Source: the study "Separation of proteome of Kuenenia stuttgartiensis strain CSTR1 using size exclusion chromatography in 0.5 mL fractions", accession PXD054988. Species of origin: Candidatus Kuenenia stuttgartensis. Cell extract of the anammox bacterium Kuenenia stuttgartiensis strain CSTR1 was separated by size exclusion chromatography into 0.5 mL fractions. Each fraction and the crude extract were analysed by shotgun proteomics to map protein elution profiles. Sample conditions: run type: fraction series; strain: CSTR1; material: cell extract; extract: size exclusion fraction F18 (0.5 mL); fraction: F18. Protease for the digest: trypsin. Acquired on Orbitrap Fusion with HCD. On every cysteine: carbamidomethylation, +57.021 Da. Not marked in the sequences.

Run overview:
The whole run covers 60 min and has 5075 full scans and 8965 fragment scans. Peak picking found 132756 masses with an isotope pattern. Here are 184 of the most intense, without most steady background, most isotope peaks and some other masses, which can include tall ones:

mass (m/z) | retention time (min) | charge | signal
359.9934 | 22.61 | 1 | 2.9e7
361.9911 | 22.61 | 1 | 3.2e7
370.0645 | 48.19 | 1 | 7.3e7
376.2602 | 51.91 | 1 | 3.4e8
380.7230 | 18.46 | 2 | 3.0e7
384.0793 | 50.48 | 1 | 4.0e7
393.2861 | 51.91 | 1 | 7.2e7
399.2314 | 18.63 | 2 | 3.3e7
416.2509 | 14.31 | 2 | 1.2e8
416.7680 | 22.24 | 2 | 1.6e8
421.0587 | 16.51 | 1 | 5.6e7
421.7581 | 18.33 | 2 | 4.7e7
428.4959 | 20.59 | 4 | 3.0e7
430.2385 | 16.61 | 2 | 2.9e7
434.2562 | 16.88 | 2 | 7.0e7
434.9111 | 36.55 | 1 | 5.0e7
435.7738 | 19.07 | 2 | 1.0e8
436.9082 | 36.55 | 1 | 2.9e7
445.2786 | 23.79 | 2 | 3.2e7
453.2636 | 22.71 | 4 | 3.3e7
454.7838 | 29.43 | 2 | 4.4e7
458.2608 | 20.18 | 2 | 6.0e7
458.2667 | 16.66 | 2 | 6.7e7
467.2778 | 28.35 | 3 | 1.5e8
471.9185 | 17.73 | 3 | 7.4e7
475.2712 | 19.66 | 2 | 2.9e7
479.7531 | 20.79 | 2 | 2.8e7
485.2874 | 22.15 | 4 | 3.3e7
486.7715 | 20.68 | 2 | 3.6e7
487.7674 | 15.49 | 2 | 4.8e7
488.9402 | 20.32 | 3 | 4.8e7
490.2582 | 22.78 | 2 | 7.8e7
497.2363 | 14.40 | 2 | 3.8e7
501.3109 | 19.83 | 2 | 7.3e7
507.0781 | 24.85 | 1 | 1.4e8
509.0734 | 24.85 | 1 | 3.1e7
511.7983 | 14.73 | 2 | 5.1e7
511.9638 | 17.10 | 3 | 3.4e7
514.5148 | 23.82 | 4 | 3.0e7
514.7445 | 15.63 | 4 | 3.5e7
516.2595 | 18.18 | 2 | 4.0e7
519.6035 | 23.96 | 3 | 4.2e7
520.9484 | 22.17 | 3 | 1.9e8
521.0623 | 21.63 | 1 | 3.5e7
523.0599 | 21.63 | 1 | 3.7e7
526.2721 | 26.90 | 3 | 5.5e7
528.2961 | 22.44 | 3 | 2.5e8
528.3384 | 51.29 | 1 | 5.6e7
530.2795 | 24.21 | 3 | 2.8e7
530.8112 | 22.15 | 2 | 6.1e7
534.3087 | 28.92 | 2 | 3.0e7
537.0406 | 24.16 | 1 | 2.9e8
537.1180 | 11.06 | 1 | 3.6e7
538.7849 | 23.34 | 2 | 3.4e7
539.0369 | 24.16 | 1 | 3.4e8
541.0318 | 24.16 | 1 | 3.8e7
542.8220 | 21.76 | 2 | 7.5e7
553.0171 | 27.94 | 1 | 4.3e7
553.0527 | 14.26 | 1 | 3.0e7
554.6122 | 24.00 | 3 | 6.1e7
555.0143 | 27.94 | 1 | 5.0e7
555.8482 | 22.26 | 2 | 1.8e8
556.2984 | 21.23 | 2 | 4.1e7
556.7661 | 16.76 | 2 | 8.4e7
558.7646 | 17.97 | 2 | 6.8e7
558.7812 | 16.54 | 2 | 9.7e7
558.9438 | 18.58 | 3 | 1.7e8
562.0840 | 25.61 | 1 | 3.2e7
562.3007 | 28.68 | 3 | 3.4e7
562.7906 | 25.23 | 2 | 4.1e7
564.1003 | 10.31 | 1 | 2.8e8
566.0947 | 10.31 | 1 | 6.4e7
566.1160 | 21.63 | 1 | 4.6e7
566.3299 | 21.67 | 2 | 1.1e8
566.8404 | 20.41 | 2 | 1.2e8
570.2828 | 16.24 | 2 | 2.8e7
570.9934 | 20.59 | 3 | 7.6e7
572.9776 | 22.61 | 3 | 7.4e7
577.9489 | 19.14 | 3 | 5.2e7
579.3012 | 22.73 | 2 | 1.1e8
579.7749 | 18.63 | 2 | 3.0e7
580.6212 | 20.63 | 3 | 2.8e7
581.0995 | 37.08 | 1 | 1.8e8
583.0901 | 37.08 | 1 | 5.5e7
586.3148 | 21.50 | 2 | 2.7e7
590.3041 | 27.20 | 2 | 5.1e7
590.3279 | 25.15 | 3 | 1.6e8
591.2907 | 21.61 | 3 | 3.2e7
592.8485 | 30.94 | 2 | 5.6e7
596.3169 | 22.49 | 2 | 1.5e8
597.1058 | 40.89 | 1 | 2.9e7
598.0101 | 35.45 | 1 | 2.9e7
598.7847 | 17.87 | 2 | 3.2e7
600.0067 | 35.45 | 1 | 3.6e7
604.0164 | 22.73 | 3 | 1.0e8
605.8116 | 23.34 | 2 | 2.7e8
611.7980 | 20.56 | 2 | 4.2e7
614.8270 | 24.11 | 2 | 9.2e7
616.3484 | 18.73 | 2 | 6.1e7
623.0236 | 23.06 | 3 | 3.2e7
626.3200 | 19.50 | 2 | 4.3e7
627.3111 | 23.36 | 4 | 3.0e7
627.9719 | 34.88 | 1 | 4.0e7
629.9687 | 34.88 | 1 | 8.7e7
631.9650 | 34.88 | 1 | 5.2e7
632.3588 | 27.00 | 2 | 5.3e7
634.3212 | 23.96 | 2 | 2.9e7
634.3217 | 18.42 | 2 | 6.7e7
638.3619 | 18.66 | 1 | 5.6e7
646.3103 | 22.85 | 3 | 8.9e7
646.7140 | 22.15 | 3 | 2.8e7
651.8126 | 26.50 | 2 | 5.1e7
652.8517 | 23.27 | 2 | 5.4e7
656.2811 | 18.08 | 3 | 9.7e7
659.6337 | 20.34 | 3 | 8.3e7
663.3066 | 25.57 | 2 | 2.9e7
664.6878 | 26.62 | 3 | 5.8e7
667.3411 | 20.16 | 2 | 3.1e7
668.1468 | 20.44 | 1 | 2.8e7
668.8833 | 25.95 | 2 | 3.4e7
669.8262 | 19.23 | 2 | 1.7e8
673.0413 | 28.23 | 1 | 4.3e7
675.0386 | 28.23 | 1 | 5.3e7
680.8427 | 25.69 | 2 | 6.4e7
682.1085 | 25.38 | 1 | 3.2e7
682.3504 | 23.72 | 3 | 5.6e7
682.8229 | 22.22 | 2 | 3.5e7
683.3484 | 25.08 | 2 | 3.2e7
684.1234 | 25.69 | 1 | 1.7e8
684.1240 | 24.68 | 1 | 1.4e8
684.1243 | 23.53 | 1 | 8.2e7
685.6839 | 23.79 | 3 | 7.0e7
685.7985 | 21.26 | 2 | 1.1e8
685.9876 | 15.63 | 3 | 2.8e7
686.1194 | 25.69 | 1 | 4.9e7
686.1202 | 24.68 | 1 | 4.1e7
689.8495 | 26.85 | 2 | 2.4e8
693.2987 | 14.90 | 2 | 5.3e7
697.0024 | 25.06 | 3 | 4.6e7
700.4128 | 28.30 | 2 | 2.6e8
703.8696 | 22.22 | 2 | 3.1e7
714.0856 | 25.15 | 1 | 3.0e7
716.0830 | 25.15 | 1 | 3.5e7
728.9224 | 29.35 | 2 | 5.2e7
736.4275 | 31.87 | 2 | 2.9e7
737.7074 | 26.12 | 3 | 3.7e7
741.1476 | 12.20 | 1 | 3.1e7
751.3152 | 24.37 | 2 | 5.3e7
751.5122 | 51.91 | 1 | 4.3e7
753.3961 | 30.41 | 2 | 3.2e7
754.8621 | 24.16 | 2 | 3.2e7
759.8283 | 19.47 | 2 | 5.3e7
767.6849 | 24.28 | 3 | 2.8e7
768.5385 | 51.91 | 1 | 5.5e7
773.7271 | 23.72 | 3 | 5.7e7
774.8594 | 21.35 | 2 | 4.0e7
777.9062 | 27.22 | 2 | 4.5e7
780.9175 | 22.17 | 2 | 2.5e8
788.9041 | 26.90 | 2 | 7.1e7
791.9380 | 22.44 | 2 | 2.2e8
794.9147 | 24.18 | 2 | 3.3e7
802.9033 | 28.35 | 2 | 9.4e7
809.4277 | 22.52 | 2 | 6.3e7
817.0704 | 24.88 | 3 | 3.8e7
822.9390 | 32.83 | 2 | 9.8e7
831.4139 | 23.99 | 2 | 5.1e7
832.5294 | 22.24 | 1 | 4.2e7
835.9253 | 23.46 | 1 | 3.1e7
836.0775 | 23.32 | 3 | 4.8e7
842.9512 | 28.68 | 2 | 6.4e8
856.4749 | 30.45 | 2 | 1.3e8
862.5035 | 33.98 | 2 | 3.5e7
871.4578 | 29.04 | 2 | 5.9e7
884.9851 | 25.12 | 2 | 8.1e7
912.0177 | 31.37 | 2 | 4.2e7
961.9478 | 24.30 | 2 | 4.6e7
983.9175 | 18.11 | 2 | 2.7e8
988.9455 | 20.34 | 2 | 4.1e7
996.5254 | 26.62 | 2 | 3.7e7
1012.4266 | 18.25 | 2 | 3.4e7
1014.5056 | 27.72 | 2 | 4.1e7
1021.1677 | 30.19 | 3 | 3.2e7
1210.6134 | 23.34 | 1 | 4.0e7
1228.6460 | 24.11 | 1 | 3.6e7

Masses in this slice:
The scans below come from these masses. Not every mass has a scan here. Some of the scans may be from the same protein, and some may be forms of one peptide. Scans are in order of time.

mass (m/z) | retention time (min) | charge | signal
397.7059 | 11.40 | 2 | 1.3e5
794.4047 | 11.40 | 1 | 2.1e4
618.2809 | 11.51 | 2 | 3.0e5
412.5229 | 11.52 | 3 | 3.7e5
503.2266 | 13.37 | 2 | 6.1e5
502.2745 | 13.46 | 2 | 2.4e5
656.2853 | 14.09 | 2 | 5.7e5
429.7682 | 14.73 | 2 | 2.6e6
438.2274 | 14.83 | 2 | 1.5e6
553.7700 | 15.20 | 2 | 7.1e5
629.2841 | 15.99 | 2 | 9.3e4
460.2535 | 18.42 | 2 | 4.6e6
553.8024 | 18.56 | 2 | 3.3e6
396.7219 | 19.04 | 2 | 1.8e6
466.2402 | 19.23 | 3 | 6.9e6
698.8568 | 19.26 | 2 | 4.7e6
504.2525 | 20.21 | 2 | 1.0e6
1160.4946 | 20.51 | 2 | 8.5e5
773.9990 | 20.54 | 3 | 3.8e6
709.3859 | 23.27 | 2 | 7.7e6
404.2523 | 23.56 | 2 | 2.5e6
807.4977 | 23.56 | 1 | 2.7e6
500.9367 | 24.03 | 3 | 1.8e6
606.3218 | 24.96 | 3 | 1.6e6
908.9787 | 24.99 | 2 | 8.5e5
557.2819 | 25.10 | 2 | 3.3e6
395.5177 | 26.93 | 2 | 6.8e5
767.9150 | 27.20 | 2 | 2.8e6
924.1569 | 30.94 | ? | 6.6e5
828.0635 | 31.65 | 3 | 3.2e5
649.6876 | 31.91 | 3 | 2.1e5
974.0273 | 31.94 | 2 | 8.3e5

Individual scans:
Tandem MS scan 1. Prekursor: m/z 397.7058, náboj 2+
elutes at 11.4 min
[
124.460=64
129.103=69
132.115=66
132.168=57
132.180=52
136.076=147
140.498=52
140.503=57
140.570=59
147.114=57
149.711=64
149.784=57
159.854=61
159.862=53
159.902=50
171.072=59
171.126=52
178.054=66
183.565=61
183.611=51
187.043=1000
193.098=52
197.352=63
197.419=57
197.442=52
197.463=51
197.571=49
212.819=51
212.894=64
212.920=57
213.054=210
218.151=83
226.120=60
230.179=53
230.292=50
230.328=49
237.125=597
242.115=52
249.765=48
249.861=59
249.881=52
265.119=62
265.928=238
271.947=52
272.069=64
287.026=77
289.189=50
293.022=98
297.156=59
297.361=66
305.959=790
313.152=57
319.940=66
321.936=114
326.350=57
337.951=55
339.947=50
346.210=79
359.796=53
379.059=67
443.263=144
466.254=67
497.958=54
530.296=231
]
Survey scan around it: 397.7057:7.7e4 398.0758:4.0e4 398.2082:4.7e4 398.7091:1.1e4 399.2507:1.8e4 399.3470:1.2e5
Peak identities:
147.114  y1
218.151  y2
289.189  y3
346.210  y4
443.263  y5
530.296  y6
265.119  b2
129.103  y1-H2O
237.125  a2
226.120  PGA internal
242.115  SPG internal
297.156  PGAA internal
313.152  SPGA internal
136.076  Imm-Y
Candidate: TYSPGAAK
Estimated confidence: high
From: PEGA domain-containing protein (KsCSTR_00820, Q1PV60, Kuenenia stuttgartiensis)

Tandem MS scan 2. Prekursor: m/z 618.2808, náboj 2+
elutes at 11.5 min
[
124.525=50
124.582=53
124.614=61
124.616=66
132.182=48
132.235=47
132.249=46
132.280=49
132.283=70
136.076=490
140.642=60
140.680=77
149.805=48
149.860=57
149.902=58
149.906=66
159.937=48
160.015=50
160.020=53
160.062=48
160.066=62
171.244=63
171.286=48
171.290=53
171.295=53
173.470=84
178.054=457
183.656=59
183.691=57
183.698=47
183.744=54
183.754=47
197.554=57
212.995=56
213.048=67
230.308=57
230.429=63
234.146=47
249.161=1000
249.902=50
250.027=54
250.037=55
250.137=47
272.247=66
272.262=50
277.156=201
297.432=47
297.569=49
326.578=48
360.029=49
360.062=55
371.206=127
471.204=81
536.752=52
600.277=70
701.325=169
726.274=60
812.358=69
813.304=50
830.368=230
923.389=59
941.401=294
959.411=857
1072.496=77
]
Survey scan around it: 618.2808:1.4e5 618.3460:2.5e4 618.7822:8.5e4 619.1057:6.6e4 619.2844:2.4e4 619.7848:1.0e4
Peak identities:
234.146  y2
371.206  y3
600.277  y5
701.325  y6
830.368  y7
959.411  y8
1072.496  y9
536.752  y9(2+)
277.156  b2
812.358  y7-H2O
941.401  y8-H2O
471.204  y8-H2O(2+)
249.161  a2
136.076  Imm-Y
Candidate: YIEETNDHSK
Estimated confidence: high
From: Sulfatase-modifying factor enzyme-like domain-containing protein (KsCSTR_29550, A0A6G7GSK6, Kuenenia stuttgartiensis)

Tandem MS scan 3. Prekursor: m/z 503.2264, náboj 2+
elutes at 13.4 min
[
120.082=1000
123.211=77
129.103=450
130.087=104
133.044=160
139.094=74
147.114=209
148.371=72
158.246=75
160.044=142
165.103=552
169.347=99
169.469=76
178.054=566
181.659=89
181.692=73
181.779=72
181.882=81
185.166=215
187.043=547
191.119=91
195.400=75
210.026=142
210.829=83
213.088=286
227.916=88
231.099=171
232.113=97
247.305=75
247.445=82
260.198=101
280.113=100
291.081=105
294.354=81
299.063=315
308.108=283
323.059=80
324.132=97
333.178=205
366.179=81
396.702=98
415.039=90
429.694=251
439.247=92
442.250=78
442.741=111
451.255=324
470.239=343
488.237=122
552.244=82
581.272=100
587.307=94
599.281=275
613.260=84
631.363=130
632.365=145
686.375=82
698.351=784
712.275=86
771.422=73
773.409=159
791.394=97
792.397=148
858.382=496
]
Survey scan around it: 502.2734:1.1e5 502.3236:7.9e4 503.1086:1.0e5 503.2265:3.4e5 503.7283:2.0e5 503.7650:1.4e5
Peak identities:
147.114  y1
333.178  y3
470.239  y4
599.281  y5
698.351  y6
858.382  y7
429.694  y7(2+)
308.108  b2
129.103  y1-H2O
130.087  y1-NH3
581.272  y5-H2O
280.113  a2
324.132  EHG internal
366.179  VEH internal
120.082  Imm-F
133.044  Imm-C(cam)
Candidate: FCVEHGEK
Estimated confidence: high
From: Sulfatase-modifying factor enzyme-like domain-containing protein (KsCSTR_29550, A0A6G7GSK6, Kuenenia stuttgartiensis)

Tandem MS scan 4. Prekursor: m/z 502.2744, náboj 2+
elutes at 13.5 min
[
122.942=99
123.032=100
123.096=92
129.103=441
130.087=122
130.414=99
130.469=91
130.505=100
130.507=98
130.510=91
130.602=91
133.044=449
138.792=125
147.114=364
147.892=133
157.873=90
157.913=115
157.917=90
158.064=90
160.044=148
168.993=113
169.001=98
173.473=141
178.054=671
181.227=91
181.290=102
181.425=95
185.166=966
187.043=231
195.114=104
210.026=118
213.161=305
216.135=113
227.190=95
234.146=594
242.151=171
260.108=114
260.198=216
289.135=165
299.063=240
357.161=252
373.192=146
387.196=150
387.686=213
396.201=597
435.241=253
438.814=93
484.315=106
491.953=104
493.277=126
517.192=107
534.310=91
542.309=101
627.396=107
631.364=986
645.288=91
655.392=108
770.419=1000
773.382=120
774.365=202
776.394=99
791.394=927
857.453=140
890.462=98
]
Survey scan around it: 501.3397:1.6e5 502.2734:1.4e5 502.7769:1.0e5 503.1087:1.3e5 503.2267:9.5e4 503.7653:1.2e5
Peak identities:
147.114  y1
435.241  y3
534.310  y4
631.364  y5
791.394  y6
396.201  y6(2+)
890.462  y7
213.161  b2
373.192  b3
129.103  y1-H2O
130.087  y1-NH3
774.365  y6-NH3
387.686  y6-NH3(2+)
185.166  a2
493.277  precursor-H2O(2+)
357.161  VCP internal
517.192  CPVC internal
133.044  Imm-C(cam)
Candidate: LVCPVCKK
Estimated confidence: high
From: Sulfatase-modifying factor enzyme-like domain-containing protein (KsCSTR_29550, A0A6G7GSK6, Kuenenia stuttgartiensis)

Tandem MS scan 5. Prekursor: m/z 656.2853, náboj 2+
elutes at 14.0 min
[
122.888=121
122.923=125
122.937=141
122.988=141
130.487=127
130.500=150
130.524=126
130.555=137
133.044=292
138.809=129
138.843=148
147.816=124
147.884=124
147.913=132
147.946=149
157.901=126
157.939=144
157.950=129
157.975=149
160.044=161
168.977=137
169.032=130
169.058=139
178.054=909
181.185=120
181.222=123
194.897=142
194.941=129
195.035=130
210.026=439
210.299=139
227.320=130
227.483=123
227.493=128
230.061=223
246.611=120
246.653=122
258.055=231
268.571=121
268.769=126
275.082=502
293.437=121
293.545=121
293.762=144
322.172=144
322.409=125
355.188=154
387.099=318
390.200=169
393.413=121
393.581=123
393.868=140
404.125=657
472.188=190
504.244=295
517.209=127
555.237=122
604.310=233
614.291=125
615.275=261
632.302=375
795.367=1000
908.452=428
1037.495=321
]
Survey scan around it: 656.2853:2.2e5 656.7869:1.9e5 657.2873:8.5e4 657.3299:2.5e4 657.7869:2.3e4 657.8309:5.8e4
Peak identities:
390.200  y3
504.244  y4
632.302  y5
795.367  y6
908.452  y7
1037.495  y8
275.082  b2
404.125  b3
517.209  b4
614.291  y5-H2O
615.275  y5-NH3
258.055  b2-NH3
387.099  b3-NH3
133.044  a1
Candidate: CNELYQNNEK
Estimated confidence: high
From: Sulfatase-modifying factor enzyme-like domain-containing protein (KsCSTR_29550, A0A6G7GSK6, Kuenenia stuttgartiensis)

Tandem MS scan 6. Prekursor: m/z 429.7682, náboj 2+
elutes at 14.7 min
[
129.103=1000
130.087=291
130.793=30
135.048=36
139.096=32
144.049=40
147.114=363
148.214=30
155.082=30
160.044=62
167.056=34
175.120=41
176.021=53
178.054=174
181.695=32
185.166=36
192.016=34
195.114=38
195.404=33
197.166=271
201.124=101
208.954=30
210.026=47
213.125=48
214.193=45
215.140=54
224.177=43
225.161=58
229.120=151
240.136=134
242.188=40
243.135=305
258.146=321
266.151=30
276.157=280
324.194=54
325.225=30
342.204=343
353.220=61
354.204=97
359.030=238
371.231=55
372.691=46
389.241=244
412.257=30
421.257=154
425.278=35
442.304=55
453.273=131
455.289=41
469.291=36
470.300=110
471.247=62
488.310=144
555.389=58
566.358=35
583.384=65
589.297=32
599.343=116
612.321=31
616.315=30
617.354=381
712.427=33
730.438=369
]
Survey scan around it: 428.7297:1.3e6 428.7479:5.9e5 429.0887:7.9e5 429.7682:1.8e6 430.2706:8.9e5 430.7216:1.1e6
Peak identities:
147.114  y1
276.157  y2
389.241  y3
488.310  y4
617.354  y5
730.438  y6
242.188  b2
371.231  b3
470.300  b4
583.384  b5
712.427  b6
129.103  y1-H2O
130.087  y1-NH3
258.146  y2-H2O
599.343  y5-H2O
224.177  b2-H2O
225.161  b2-NH3
353.220  b3-H2O
354.204  b3-NH3
453.273  b4-NH3
566.358  b5-NH3
214.193  a2
442.304  a4
555.389  a5
421.257  precursor-NH3(2+)
201.124  EV-CO internal
215.140  IE-CO internal
229.120  EV internal
243.135  IE internal
324.194  IEV-H2O internal
342.204  IEV internal
455.289  IEVI internal
471.247  EVIE internal
Candidate: KIEVIEK
Estimated confidence: high
From: Sulfatase-modifying factor enzyme-like domain-containing protein (KsCSTR_29550, A0A6G7GSK6, Kuenenia stuttgartiensis)

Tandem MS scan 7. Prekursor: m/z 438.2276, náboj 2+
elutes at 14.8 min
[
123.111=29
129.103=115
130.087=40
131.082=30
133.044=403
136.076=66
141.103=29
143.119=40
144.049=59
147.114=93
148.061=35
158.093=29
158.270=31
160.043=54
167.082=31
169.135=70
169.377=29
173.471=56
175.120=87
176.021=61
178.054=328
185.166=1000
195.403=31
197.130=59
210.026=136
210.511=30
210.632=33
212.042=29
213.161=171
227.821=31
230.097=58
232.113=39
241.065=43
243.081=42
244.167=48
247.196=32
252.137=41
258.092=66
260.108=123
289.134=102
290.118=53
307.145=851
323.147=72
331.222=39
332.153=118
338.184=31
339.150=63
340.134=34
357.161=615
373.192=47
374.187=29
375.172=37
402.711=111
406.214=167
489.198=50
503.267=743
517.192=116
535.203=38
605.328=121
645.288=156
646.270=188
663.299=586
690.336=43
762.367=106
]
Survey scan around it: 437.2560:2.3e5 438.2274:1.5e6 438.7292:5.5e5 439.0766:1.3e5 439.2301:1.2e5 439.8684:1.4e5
Relative to scan 4, this peptide measures about 128.09 Da lighter. The peaks in common include scan 4's b2, b3 and y1. Shifted by that mass, divided by the ion's charge: that scan's y3 to 307.145 (y2 here), y4 to 406.214 (y3 here), y5 to 503.267 (y4 here), y6 to 663.299 (y5 here), y6(2+) to 332.153 (y5(2+) here).
Peak identities:
147.114  y1
307.145  y2
406.214  y3
503.267  y4
252.137  y4(2+)
663.299  y5
332.153  y5(2+)
762.367  y6
213.161  b2
373.192  b3
129.103  y1-H2O
130.087  y1-NH3
289.134  y2-H2O
290.118  y2-NH3
646.270  y5-NH3
185.166  a2
169.135  PV-CO internal
197.130  PV internal
230.097  CP-CO internal
232.113  VC-CO internal
258.092  CP internal
260.108  VC internal
357.161  VCP internal
517.192  CPVC internal
133.044  Imm-C(cam)
Candidate: LVCPVCK
Estimated confidence: high
From: Sulfatase-modifying factor enzyme-like domain-containing protein (KsCSTR_29550, A0A6G7GSK6, Kuenenia stuttgartiensis)

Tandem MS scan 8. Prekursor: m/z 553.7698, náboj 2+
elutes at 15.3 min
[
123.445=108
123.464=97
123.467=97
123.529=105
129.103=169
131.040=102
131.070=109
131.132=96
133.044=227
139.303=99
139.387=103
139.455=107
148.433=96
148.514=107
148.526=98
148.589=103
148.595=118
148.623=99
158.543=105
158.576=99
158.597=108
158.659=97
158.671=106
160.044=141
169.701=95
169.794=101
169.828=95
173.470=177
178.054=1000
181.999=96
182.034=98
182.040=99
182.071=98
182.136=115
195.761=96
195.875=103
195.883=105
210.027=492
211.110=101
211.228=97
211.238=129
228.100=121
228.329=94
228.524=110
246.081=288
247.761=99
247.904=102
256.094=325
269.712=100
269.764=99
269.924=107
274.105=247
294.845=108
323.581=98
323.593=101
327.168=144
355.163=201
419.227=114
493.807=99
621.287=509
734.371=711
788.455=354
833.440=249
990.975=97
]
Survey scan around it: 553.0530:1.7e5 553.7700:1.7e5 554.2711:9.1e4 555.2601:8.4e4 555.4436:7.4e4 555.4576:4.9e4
Peak identities:
419.227  y4
621.287  y6
734.371  y7
833.440  y8
274.105  b3
129.103  y1-H2O
256.094  b3-H2O
355.163  b4-H2O
Candidate: DGTVLSDTNGK
Estimated confidence: fairly high
From: Sulfatase-modifying factor enzyme-like domain-containing protein (KsCSTR_29550, A0A6G7GSK6, Kuenenia stuttgartiensis)

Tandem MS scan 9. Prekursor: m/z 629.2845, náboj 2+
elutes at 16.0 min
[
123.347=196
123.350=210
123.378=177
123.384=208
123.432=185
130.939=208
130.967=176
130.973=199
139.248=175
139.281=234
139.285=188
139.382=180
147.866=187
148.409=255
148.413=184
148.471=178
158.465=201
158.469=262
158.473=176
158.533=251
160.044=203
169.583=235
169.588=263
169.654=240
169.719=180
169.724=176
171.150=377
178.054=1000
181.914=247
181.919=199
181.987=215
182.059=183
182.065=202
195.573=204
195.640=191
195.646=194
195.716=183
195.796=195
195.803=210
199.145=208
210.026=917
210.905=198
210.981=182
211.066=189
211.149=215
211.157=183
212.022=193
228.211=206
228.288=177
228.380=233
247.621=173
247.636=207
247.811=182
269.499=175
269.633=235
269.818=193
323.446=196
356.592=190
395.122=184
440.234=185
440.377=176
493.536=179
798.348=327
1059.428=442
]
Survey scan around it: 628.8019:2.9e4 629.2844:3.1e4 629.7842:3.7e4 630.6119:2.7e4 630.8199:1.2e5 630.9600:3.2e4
Peak identities:
798.348  y7
1059.428  y9
199.145  b2
171.150  a2
Candidate: VVTCGCGETFK
Estimated confidence: very low
From: Large ribosomal subunit protein bL31 (RPL31, Q1Q232, Kuenenia stuttgartiensis), if the peptide is right

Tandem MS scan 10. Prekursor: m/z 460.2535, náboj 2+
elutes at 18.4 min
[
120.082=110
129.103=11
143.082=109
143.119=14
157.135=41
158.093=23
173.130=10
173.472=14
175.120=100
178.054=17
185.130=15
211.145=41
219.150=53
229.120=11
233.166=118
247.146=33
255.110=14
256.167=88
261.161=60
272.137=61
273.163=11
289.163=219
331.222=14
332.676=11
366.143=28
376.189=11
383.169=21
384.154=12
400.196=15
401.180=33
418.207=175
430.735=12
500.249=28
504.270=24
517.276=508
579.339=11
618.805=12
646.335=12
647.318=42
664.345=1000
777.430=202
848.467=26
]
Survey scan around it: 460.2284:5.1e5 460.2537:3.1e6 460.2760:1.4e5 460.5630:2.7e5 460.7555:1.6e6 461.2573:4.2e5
Peak identities:
175.120  y1
289.163  y2
418.207  y3
517.276  y4
664.345  y5
332.676  y5(2+)
777.430  y6
848.467  y7
143.082  b2
256.167  b3
158.093  y1-NH3
272.137  y2-NH3
400.196  y3-H2O
401.180  y3-NH3
500.249  y4-NH3
646.335  y5-H2O
647.318  y5-NH3
157.135  AI-CO internal
185.130  AI internal
219.150  FV-CO internal
229.120  VE internal
233.166  IF-CO internal
247.146  FV internal
261.161  IF internal
376.189  FVE internal
120.082  Imm-F
Candidate: AAIFVENR
Estimated confidence: high
From: PEGA domain-containing protein (KsCSTR_00820, Q1PV60, Kuenenia stuttgartiensis)

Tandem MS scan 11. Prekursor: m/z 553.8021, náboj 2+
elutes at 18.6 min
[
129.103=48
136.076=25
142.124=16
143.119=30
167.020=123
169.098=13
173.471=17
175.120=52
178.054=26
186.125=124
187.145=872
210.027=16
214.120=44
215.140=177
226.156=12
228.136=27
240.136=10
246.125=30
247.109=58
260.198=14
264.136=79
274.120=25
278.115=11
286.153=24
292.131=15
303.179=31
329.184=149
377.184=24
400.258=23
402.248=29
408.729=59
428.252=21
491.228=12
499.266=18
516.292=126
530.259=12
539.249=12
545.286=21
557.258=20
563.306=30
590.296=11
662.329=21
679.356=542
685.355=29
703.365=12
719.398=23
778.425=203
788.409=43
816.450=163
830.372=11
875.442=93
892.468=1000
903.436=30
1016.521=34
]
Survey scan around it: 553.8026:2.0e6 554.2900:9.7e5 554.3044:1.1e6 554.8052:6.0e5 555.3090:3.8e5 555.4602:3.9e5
Peak identities:
175.120  y1
303.179  y2
402.248  y3
516.292  y4
679.356  y5
778.425  y6
892.468  y7
215.140  b2
329.184  b3
428.252  b4
286.153  y2-NH3
499.266  y4-NH3
662.329  y5-NH3
875.442  y7-NH3
187.145  a2
400.258  a4
545.286  precursor-NH3(2+)
186.125  NV-CO internal
214.120  NV internal
228.136  IN internal
278.115  YN internal
377.184  NVY internal
491.228  NVYN internal
136.076  Imm-Y
Candidate: TINVYNVQR
Estimated confidence: high
From: PEGA domain-containing protein (KsCSTR_00820, Q1PV60, Kuenenia stuttgartiensis)

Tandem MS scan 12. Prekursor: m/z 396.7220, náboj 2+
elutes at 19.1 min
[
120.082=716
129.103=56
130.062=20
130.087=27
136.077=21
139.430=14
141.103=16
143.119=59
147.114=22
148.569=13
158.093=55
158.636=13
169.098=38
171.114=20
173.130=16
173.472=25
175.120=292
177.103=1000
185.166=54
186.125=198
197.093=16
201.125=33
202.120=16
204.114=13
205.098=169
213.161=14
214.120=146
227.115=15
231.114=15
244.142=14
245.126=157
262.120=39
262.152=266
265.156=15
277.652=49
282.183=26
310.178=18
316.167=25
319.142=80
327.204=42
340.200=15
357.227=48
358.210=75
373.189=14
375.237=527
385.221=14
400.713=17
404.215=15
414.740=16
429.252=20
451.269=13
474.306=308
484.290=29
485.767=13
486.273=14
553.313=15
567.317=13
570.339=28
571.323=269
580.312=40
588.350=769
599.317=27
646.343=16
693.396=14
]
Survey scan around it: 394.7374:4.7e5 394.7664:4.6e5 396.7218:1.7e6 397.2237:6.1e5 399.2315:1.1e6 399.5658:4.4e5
Peak identities:
175.120  y1
262.152  y2
375.237  y3
474.306  y4
588.350  y5
205.098  b2
319.142  b3
158.093  y1-NH3
244.142  y2-H2O
245.126  y2-NH3
357.227  y3-H2O
358.210  y3-NH3
570.339  y5-H2O
571.323  y5-NH3
177.103  a2
173.130  IS-CO internal
185.166  VI-CO internal
186.125  NV-CO internal
201.125  IS internal
213.161  VI internal
214.120  NV internal
262.120  FN internal
327.204  NVI internal
120.082  Imm-F
Candidate: GFNVISR
Estimated confidence: high
From: PEGA domain-containing protein (KsCSTR_00820, Q1PV60, Kuenenia stuttgartiensis)

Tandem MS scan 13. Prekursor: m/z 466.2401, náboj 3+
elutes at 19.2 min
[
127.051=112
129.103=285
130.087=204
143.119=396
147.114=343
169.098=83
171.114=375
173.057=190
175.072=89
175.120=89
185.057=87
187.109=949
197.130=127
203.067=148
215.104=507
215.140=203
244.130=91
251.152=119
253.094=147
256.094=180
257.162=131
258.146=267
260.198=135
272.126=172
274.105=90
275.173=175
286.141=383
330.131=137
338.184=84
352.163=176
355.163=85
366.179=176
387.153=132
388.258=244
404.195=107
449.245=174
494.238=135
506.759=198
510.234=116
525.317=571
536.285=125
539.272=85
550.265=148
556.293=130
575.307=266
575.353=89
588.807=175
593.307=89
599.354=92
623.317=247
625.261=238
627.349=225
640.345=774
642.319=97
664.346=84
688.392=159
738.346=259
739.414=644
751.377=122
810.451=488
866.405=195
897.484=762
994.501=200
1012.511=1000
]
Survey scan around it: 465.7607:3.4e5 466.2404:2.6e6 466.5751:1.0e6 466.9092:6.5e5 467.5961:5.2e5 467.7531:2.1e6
Peak identities:
147.114  y1
275.173  y2
388.258  y3
525.317  y4
640.345  y5
739.414  y6
810.451  y7
897.484  y8
449.245  y8(2+)
1012.511  y9
506.759  y9(2+)
556.293  y10(2+)
642.319  y12(2+)
171.114  b2
286.141  b3
129.103  y1-H2O
130.087  y1-NH3
257.162  y2-H2O
623.317  y5-NH3
994.501  y9-H2O
143.119  a2
258.146  a3
173.057  GD internal
175.072  DS-CO internal
185.057  DS-H2O internal
187.109  DV-CO internal
203.067  DS internal
215.104  DV internal
251.152  HL internal
253.094  DH internal
256.094  DSA-H2O internal
272.126  GDV internal
274.105  DSA internal
330.131  DVD internal
352.163  VDH internal
366.179  DHL internal
387.153  GDVD internal
494.238  DHLQ internal
Candidate: LGDVDSAVDHLQK
Estimated confidence: high
From: Sulfatase-modifying factor enzyme-like domain-containing protein (KsCSTR_29550, A0A6G7GSK6, Kuenenia stuttgartiensis)

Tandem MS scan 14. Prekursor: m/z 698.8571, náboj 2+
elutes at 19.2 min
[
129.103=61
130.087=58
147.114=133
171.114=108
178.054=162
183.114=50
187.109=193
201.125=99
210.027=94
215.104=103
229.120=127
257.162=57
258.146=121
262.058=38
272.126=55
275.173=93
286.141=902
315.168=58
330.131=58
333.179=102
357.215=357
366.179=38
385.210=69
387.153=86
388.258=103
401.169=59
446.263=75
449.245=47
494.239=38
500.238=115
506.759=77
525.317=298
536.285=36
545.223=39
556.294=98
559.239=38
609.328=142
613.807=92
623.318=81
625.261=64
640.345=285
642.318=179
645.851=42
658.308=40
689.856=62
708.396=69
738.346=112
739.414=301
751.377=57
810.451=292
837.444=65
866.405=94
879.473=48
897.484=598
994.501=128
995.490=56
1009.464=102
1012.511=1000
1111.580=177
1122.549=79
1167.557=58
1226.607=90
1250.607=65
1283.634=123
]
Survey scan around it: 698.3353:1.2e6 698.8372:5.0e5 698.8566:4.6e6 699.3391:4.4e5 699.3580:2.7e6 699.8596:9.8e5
Same neutral mass as scan 13, in a different charge state and at about the same time. The peaks in common include that scan's y6, y7, y8, y8(2+), y9, y9(2+), y10(2+) and y12(2+).
Peak identities:
147.114  y1
275.173  y2
388.258  y3
525.317  y4
640.345  y5
739.414  y6
810.451  y7
897.484  y8
449.245  y8(2+)
1012.511  y9
506.759  y9(2+)
1111.580  y10
556.294  y10(2+)
1226.607  y11
613.807  y11(2+)
1283.634  y12
642.318  y12(2+)
171.114  b2
286.141  b3
385.210  b4
500.238  b5
658.308  b7
1009.464  b10
1122.549  b11
1250.607  b12
129.103  y1-H2O
130.087  y1-NH3
257.162  y2-H2O
623.318  y5-NH3
879.473  y8-H2O
994.501  y9-H2O
995.490  y9-NH3
258.146  a3
357.215  a4
689.856  precursor-H2O(2+)
187.109  DV-CO internal
215.104  DV internal
272.126  GDV internal
330.131  DVD internal
366.179  DHL internal
387.153  GDVD internal
494.239  DHLQ internal
Candidate: LGDVDSAVDHLQK
Estimated confidence: high
From: Sulfatase-modifying factor enzyme-like domain-containing protein (KsCSTR_29550, A0A6G7GSK6, Kuenenia stuttgartiensis)

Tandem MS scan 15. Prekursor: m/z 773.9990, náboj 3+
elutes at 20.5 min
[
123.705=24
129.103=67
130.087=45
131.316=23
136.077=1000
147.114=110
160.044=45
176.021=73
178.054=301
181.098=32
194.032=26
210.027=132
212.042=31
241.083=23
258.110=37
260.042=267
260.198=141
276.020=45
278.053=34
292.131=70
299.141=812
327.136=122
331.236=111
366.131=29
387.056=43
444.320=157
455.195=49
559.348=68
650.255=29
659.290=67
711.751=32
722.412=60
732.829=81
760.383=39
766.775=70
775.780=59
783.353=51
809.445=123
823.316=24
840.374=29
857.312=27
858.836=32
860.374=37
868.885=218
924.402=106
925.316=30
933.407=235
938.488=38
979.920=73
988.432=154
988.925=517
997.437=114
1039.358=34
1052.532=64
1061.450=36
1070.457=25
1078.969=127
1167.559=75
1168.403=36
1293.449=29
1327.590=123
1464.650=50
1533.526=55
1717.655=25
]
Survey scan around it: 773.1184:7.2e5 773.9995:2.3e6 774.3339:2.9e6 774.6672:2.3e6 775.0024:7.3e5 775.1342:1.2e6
Peak identities:
147.114  y1
260.198  y2
331.236  y3
444.320  y4
559.348  y5
722.412  y6
809.445  y7
938.488  y8
1052.532  y9
1167.559  y10
1327.590  y11
1464.650  y12
732.829  y12(2+)
783.353  y13(2+)
840.374  y14(2+)
868.885  y15(2+)
933.407  y16(2+)
997.437  y17(2+)
1078.969  y18(2+)
327.136  b2
455.195  b3
129.103  y1-H2O
130.087  y1-NH3
860.374  y15-NH3(2+)
924.402  y16-H2O(2+)
988.432  y17-H2O(2+)
988.925  y17-NH3(2+)
1070.457  y18-NH3(2+)
299.141  a2
258.110  QE internal
292.131  YQ internal
366.131  SYD internal
136.077  Imm-Y
Candidate: YYQEGNTHCDNESYDLALK
Estimated confidence: high
From: Sulfatase-modifying factor enzyme-like domain-containing protein (KsCSTR_29550, A0A6G7GSK6, Kuenenia stuttgartiensis)

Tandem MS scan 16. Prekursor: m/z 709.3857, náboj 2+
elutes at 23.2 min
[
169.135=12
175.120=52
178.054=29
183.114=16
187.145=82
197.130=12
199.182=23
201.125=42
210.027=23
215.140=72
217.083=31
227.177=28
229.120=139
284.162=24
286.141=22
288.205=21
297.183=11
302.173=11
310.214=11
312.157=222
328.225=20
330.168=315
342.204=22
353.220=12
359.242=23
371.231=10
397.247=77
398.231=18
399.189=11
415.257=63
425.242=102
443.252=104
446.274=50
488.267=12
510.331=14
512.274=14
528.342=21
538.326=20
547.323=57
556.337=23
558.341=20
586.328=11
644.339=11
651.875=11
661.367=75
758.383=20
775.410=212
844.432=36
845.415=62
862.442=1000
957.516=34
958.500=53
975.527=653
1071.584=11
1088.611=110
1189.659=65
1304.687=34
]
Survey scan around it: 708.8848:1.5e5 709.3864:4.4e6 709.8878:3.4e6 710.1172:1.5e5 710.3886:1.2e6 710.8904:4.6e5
Peak identities:
175.120  y1
288.205  y2
359.242  y3
446.274  y4
547.323  y5
661.367  y6
775.410  y7
862.442  y8
975.527  y9
488.267  y9(2+)
1088.611  y10
1189.659  y11
1304.687  y12
229.120  b2
330.168  b3
443.252  b4
556.337  b5
644.339  y6-NH3
758.383  y7-NH3
844.432  y8-H2O
845.415  y8-NH3
957.516  y9-H2O
958.500  y9-NH3
1071.584  y10-NH3
586.328  y11-H2O(2+)
312.157  b3-H2O
425.242  b4-H2O
538.326  b5-H2O
201.125  a2
302.173  a3
415.257  a4
528.342  a5
187.145  TL-CO internal
197.130  TL-H2O internal
199.182  LL-CO internal
215.140  TL internal
217.083  DT internal
227.177  LL internal
310.214  TLL-H2O internal
328.225  TLL internal
Candidate: LDTLLSNNTSALR
Estimated confidence: high
From: PEGA domain-containing protein (KsCSTR_00820, Q1PV60, Kuenenia stuttgartiensis)

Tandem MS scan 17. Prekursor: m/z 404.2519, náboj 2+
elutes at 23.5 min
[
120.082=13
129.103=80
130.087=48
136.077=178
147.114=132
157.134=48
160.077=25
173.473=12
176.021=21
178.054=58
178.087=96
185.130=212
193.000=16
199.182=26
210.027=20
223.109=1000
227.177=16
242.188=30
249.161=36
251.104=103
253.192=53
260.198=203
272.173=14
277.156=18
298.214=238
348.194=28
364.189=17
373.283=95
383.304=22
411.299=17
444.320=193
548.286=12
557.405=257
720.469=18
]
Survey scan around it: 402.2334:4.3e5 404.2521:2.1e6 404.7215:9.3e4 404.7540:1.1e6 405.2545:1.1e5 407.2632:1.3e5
Peak identities:
147.114  y1
260.198  y2
373.283  y3
444.320  y4
557.405  y5
720.469  y6
251.104  b2
364.189  b3
129.103  y1-H2O
130.087  y1-NH3
242.188  y2-H2O
223.109  a2
157.134  IA-CO internal
185.130  IA internal
199.182  LL-CO internal
227.177  LL internal
249.161  YI-CO internal
277.156  YI internal
298.214  IAL internal
348.194  YIA internal
411.299  IALL internal
136.077  Imm-Y
Candidate: SYIALLK
Estimated confidence: high
From: Sulfatase-modifying factor enzyme-like domain-containing protein (KsCSTR_29550, A0A6G7GSK6, Kuenenia stuttgartiensis)

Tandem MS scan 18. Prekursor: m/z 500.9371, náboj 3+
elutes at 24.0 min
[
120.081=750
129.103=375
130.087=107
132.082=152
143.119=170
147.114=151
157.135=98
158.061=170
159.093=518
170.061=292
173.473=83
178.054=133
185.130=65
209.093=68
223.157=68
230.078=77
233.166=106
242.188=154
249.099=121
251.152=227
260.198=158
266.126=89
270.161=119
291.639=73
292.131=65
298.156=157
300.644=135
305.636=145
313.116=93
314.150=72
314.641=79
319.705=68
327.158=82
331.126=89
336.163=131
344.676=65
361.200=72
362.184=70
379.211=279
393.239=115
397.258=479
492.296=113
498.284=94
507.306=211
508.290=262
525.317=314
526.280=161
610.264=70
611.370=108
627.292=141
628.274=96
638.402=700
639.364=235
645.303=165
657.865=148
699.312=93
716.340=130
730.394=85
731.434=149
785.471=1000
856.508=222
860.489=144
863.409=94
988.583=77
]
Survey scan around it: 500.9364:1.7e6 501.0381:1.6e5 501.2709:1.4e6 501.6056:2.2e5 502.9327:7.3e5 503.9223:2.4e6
Peak identities:
147.114  y1
260.198  y2
397.258  y3
525.317  y4
638.402  y5
319.705  y5(2+)
785.471  y6
393.239  y6(2+)
856.508  y7
657.865  y11(2+)
645.303  b5
716.340  b6
863.409  b7
129.103  y1-H2O
130.087  y1-NH3
242.188  y2-H2O
507.306  y4-H2O
508.290  y4-NH3
298.156  b2-NH3
627.292  b5-H2O
628.274  b5-NH3
314.150  b5-H2O(2+)
314.641  b5-NH3(2+)
699.312  b6-NH3
223.157  HL-CO internal
230.078  DN internal
251.152  HL internal
266.126  QH internal
313.116  DNT-H2O internal
331.126  DNT internal
379.211  LQH internal
492.296  LQHL internal
526.280  FLQH internal
120.081  Imm-F
159.093  Imm-W
Candidate: WKDNTAFLQHLK
Estimated confidence: high
From: PEGA domain-containing protein (KsCSTR_00820, Q1PV60, Kuenenia stuttgartiensis)

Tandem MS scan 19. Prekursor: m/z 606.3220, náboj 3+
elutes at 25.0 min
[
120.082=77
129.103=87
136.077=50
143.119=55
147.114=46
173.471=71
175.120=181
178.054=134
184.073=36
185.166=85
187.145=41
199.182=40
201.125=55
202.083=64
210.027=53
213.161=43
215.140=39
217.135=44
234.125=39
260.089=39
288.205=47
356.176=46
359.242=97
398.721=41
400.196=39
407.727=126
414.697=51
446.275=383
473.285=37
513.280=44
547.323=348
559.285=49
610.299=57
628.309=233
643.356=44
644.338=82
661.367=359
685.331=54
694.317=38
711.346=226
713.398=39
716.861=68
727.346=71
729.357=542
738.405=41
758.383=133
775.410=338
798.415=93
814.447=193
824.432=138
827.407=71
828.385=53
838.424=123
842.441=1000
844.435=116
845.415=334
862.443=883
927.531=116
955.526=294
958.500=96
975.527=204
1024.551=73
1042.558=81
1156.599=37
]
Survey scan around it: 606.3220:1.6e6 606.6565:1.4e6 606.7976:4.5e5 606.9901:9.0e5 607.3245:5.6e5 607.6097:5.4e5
Against scan 16, the neutral mass is about 399.19 Da heavier. Shared peaks include that scan's y2, y3, y4, y5, y6, y7, y8 and y9. Shifted by that mass: that scan's b2 to 628.309 (b5 here), b3 to 729.357 (b6 here), b4 to 842.441 (b7 here), b5 to 955.526 (b8 here).
Peak identities:
175.120  y1
288.205  y2
359.242  y3
446.275  y4
547.323  y5
661.367  y6
775.410  y7
862.443  y8
975.527  y9
400.196  b3
513.280  b4
628.309  b5
729.357  b6
842.441  b7
955.526  b8
1042.558  b9
1156.599  b10
643.356  y6-H2O
644.338  y6-NH3
758.383  y7-NH3
844.435  y8-H2O
845.415  y8-NH3
958.500  y9-NH3
610.299  b5-H2O
711.346  b6-H2O
356.176  b6-H2O(2+)
824.432  b7-H2O
1024.551  b9-H2O
814.447  a7
927.531  a8
184.073  SN-H2O internal
187.145  TL-CO internal
201.125  LS internal
202.083  SN internal
215.140  TL internal
Candidate: ENRLDTLLSNNTSALR
Estimated confidence: high
From: PEGA domain-containing protein (KsCSTR_00820, Q1PV60, Kuenenia stuttgartiensis)

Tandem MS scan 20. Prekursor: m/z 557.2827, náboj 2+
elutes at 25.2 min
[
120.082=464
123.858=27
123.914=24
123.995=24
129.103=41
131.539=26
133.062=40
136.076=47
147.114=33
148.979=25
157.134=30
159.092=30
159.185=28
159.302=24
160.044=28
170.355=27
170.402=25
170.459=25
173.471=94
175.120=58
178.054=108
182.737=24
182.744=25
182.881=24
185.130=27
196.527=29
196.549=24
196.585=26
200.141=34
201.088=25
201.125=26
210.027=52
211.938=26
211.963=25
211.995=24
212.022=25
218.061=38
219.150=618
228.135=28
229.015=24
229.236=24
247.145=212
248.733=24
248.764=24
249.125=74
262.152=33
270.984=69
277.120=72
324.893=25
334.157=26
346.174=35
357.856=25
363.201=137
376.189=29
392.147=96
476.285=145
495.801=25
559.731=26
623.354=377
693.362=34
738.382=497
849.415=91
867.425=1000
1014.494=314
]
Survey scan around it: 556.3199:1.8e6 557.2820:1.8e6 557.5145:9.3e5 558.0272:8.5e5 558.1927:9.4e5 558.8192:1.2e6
Peak identities:
175.120  y1
262.152  y2
363.201  y3
476.285  y4
623.354  y5
738.382  y6
867.425  y7
1014.494  y8
247.145  b2
376.189  b3
346.174  y3-NH3
849.415  y7-H2O
219.150  a2
249.125  FE-CO internal
277.120  FE internal
392.147  FED internal
120.082  Imm-F
Candidate: VFEDFITSR
Estimated confidence: high
From: PEGA domain-containing protein (KsCSTR_00820, Q1PV60, Kuenenia stuttgartiensis)

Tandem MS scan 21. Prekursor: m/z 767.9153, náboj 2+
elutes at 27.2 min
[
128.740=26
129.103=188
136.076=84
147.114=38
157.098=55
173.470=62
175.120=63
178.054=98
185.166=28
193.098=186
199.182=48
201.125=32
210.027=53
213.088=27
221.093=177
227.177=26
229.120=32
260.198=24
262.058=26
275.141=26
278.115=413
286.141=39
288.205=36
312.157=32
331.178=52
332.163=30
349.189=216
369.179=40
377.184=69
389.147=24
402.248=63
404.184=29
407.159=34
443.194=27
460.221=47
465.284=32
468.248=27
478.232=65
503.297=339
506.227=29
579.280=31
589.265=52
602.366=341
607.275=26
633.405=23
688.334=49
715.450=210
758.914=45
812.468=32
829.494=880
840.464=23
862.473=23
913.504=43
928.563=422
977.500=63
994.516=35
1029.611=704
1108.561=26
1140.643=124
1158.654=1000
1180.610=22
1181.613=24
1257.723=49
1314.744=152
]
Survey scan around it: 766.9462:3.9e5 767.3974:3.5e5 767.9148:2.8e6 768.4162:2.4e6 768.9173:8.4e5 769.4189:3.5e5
Peak identities:
175.120  y1
288.205  y2
402.248  y3
503.297  y4
602.366  y5
715.450  y6
829.494  y7
928.563  y8
1029.611  y9
1158.654  y10
1257.723  y11
1314.744  y12
221.093  b2
278.115  b3
377.184  b4
506.227  b5
607.275  b6
812.468  y7-NH3
1140.643  y10-H2O
589.265  b6-H2O
688.334  b7-H2O
193.098  a2
349.189  a4
478.232  a5
579.280  a6
758.914  precursor-H2O(2+)
129.103  GV-CO internal
157.098  GV internal
201.125  TV internal
229.120  VE internal
286.141  GVE internal
136.076  Imm-Y
Candidate: GYGVETVNLVTNLR
Estimated confidence: high
From: PEGA domain-containing protein (KsCSTR_00820, Q1PV60, Kuenenia stuttgartiensis)
Probable second peptide in the scan: IITHPNFNGNTLDNDIM[Oxidation]LIK (3+, m/z 767.06): y1 147.114, b2 227.177, y2 260.198, b4 465.284, y5 633.405, y7 862.473, y8 977.500, b9 994.516, b10 1108.561

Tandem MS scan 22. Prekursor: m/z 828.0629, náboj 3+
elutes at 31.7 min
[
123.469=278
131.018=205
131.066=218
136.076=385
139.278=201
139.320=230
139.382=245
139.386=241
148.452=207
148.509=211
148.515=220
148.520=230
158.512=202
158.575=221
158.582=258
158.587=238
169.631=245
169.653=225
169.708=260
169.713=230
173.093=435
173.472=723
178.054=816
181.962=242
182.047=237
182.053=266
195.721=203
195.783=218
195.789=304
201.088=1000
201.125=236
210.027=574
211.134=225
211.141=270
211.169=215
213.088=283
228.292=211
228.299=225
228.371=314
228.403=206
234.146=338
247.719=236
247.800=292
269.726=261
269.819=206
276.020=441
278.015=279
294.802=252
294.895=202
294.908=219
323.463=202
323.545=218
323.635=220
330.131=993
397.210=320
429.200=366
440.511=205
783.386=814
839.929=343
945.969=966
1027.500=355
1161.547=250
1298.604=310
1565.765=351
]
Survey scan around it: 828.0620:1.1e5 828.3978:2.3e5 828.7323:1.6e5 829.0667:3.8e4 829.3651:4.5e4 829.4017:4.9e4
Peak identities:
234.146  y2
397.210  y3
1161.547  y9
1298.604  y10
1565.765  y13
783.386  y13(2+)
839.929  y14(2+)
945.969  y16(2+)
1027.500  y17(2+)
201.088  b2
330.131  b3
429.200  b4
173.093  a2
136.076  Imm-Y
Candidate: AEEVYPDLPGLHYNMGWLYSK
Estimated confidence: high
From: Sulfatase-modifying factor enzyme-like domain-containing protein (KsCSTR_29550, A0A6G7GSK6, Kuenenia stuttgartiensis)

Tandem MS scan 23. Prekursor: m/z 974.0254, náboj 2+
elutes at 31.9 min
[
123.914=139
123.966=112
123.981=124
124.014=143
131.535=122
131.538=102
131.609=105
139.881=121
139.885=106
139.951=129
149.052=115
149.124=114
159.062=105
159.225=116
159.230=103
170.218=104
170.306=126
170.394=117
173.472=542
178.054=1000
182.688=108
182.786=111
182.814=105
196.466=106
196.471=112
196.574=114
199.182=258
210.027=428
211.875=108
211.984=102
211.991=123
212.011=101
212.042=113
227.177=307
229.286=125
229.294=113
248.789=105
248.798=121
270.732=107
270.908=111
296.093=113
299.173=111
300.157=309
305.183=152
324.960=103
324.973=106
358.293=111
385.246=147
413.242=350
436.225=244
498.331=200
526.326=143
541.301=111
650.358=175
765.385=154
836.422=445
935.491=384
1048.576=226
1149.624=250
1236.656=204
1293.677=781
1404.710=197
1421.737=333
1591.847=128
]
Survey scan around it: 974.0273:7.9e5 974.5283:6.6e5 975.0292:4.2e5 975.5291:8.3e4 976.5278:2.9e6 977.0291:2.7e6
Peak identities:
305.183  y3
436.225  y4
650.358  y6
765.385  y7
836.422  y8
935.491  y9
1048.576  y10
1149.624  y11
1236.656  y12
1293.677  y13
1421.737  y14
1591.847  y16
227.177  b2
413.242  b4
526.326  b5
1404.710  y14-NH3
199.182  a2
385.246  a4
498.331  a5
299.173  GLQ internal
300.157  LEG internal
Candidate: ILEGLQGSTLVADTIMASK
Estimated confidence: high
From: PEGA domain-containing protein (KsCSTR_00820, Q1PV60, Kuenenia stuttgartiensis)

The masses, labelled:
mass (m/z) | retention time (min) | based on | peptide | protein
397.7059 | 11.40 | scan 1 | TYSPGAAK | PEGA domain-containing protein (Q1PV60)
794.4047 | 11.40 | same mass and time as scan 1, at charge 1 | TYSPGAAK | PEGA domain-containing protein (Q1PV60)
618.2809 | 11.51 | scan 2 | YIEETNDHSK | Sulfatase-modifying factor enzyme-like domain-containing protein (A0A6G7GSK6)
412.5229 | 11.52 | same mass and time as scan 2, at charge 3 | YIEETNDHSK | Sulfatase-modifying factor enzyme-like domain-containing protein (A0A6G7GSK6)
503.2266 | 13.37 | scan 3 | FCVEHGEK | Sulfatase-modifying factor enzyme-like domain-containing protein (A0A6G7GSK6)
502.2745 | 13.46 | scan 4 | LVCPVCKK | Sulfatase-modifying factor enzyme-like domain-containing protein (A0A6G7GSK6)
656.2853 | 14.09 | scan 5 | CNELYQNNEK | Sulfatase-modifying factor enzyme-like domain-containing protein (A0A6G7GSK6)
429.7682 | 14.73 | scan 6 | KIEVIEK | Sulfatase-modifying factor enzyme-like domain-containing protein (A0A6G7GSK6)
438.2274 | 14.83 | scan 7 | LVCPVCK | Sulfatase-modifying factor enzyme-like domain-containing protein (A0A6G7GSK6)
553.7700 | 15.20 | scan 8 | DGTVLSDTNGK | Sulfatase-modifying factor enzyme-like domain-containing protein (A0A6G7GSK6)
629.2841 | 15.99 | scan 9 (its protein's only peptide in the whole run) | VVTCGCGETFK (only a guess) | RPL31, if the peptide is right (rests on one peptide)
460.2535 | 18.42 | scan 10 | AAIFVENR | PEGA domain-containing protein (Q1PV60)
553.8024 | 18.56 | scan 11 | TINVYNVQR | PEGA domain-containing protein (Q1PV60)
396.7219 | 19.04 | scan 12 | GFNVISR | PEGA domain-containing protein (Q1PV60)
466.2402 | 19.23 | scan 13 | LGDVDSAVDHLQK | Sulfatase-modifying factor enzyme-like domain-containing protein (A0A6G7GSK6)
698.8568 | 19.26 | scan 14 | LGDVDSAVDHLQK | Sulfatase-modifying factor enzyme-like domain-containing protein (A0A6G7GSK6)
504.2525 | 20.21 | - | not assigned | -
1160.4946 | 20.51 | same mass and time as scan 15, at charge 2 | YYQEGNTHCDNESYDLALK | Sulfatase-modifying factor enzyme-like domain-containing protein (A0A6G7GSK6)
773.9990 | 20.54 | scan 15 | YYQEGNTHCDNESYDLALK | Sulfatase-modifying factor enzyme-like domain-containing protein (A0A6G7GSK6)
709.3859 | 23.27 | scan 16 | LDTLLSNNTSALR | PEGA domain-containing protein (Q1PV60)
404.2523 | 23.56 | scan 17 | SYIALLK | Sulfatase-modifying factor enzyme-like domain-containing protein (A0A6G7GSK6)
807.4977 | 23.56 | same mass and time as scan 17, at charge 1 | SYIALLK | Sulfatase-modifying factor enzyme-like domain-containing protein (A0A6G7GSK6)
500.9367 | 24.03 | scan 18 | WKDNTAFLQHLK | PEGA domain-containing protein (Q1PV60)
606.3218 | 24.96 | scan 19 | ENRLDTLLSNNTSALR | PEGA domain-containing protein (Q1PV60)
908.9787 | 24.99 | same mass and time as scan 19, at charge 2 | ENRLDTLLSNNTSALR | PEGA domain-containing protein (Q1PV60)
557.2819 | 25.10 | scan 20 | VFEDFITSR | PEGA domain-containing protein (Q1PV60)
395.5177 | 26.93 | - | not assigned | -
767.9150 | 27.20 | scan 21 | GYGVETVNLVTNLR | PEGA domain-containing protein (Q1PV60)
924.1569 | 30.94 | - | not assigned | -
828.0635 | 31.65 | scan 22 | AEEVYPDLPGLHYNMGWLYSK | Sulfatase-modifying factor enzyme-like domain-containing protein (A0A6G7GSK6)
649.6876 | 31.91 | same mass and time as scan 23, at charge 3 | ILEGLQGSTLVADTIMASK | PEGA domain-containing protein (Q1PV60)
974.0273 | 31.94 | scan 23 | ILEGLQGSTLVADTIMASK | PEGA domain-containing protein (Q1PV60)

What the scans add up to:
- Scans 1, 10, 11, 12, 16, 18, 19, 20, 21 and 23: 10 peptides of PEGA domain-containing protein (KsCSTR_00820, Q1PV60, Kuenenia stuttgartiensis). These scans cover residues 38-45, 56-64, 69-75, 84-107, 134-147, 152-170, 298-306 and 321-332 of its 377 residues.
- Scans 2, 3, 4, 5, 6, 7, 8, 13, 14, 15, 17 and 22: 11 peptides of Sulfatase-modifying factor enzyme-like domain-containing protein (KsCSTR_29550, A0A6G7GSK6, Kuenenia stuttgartiensis). These scans cover residues 58-67, 72-90, 98-105, 131-149, 154-187, 203-209, 215-221 and 290-299 of its 476 residues.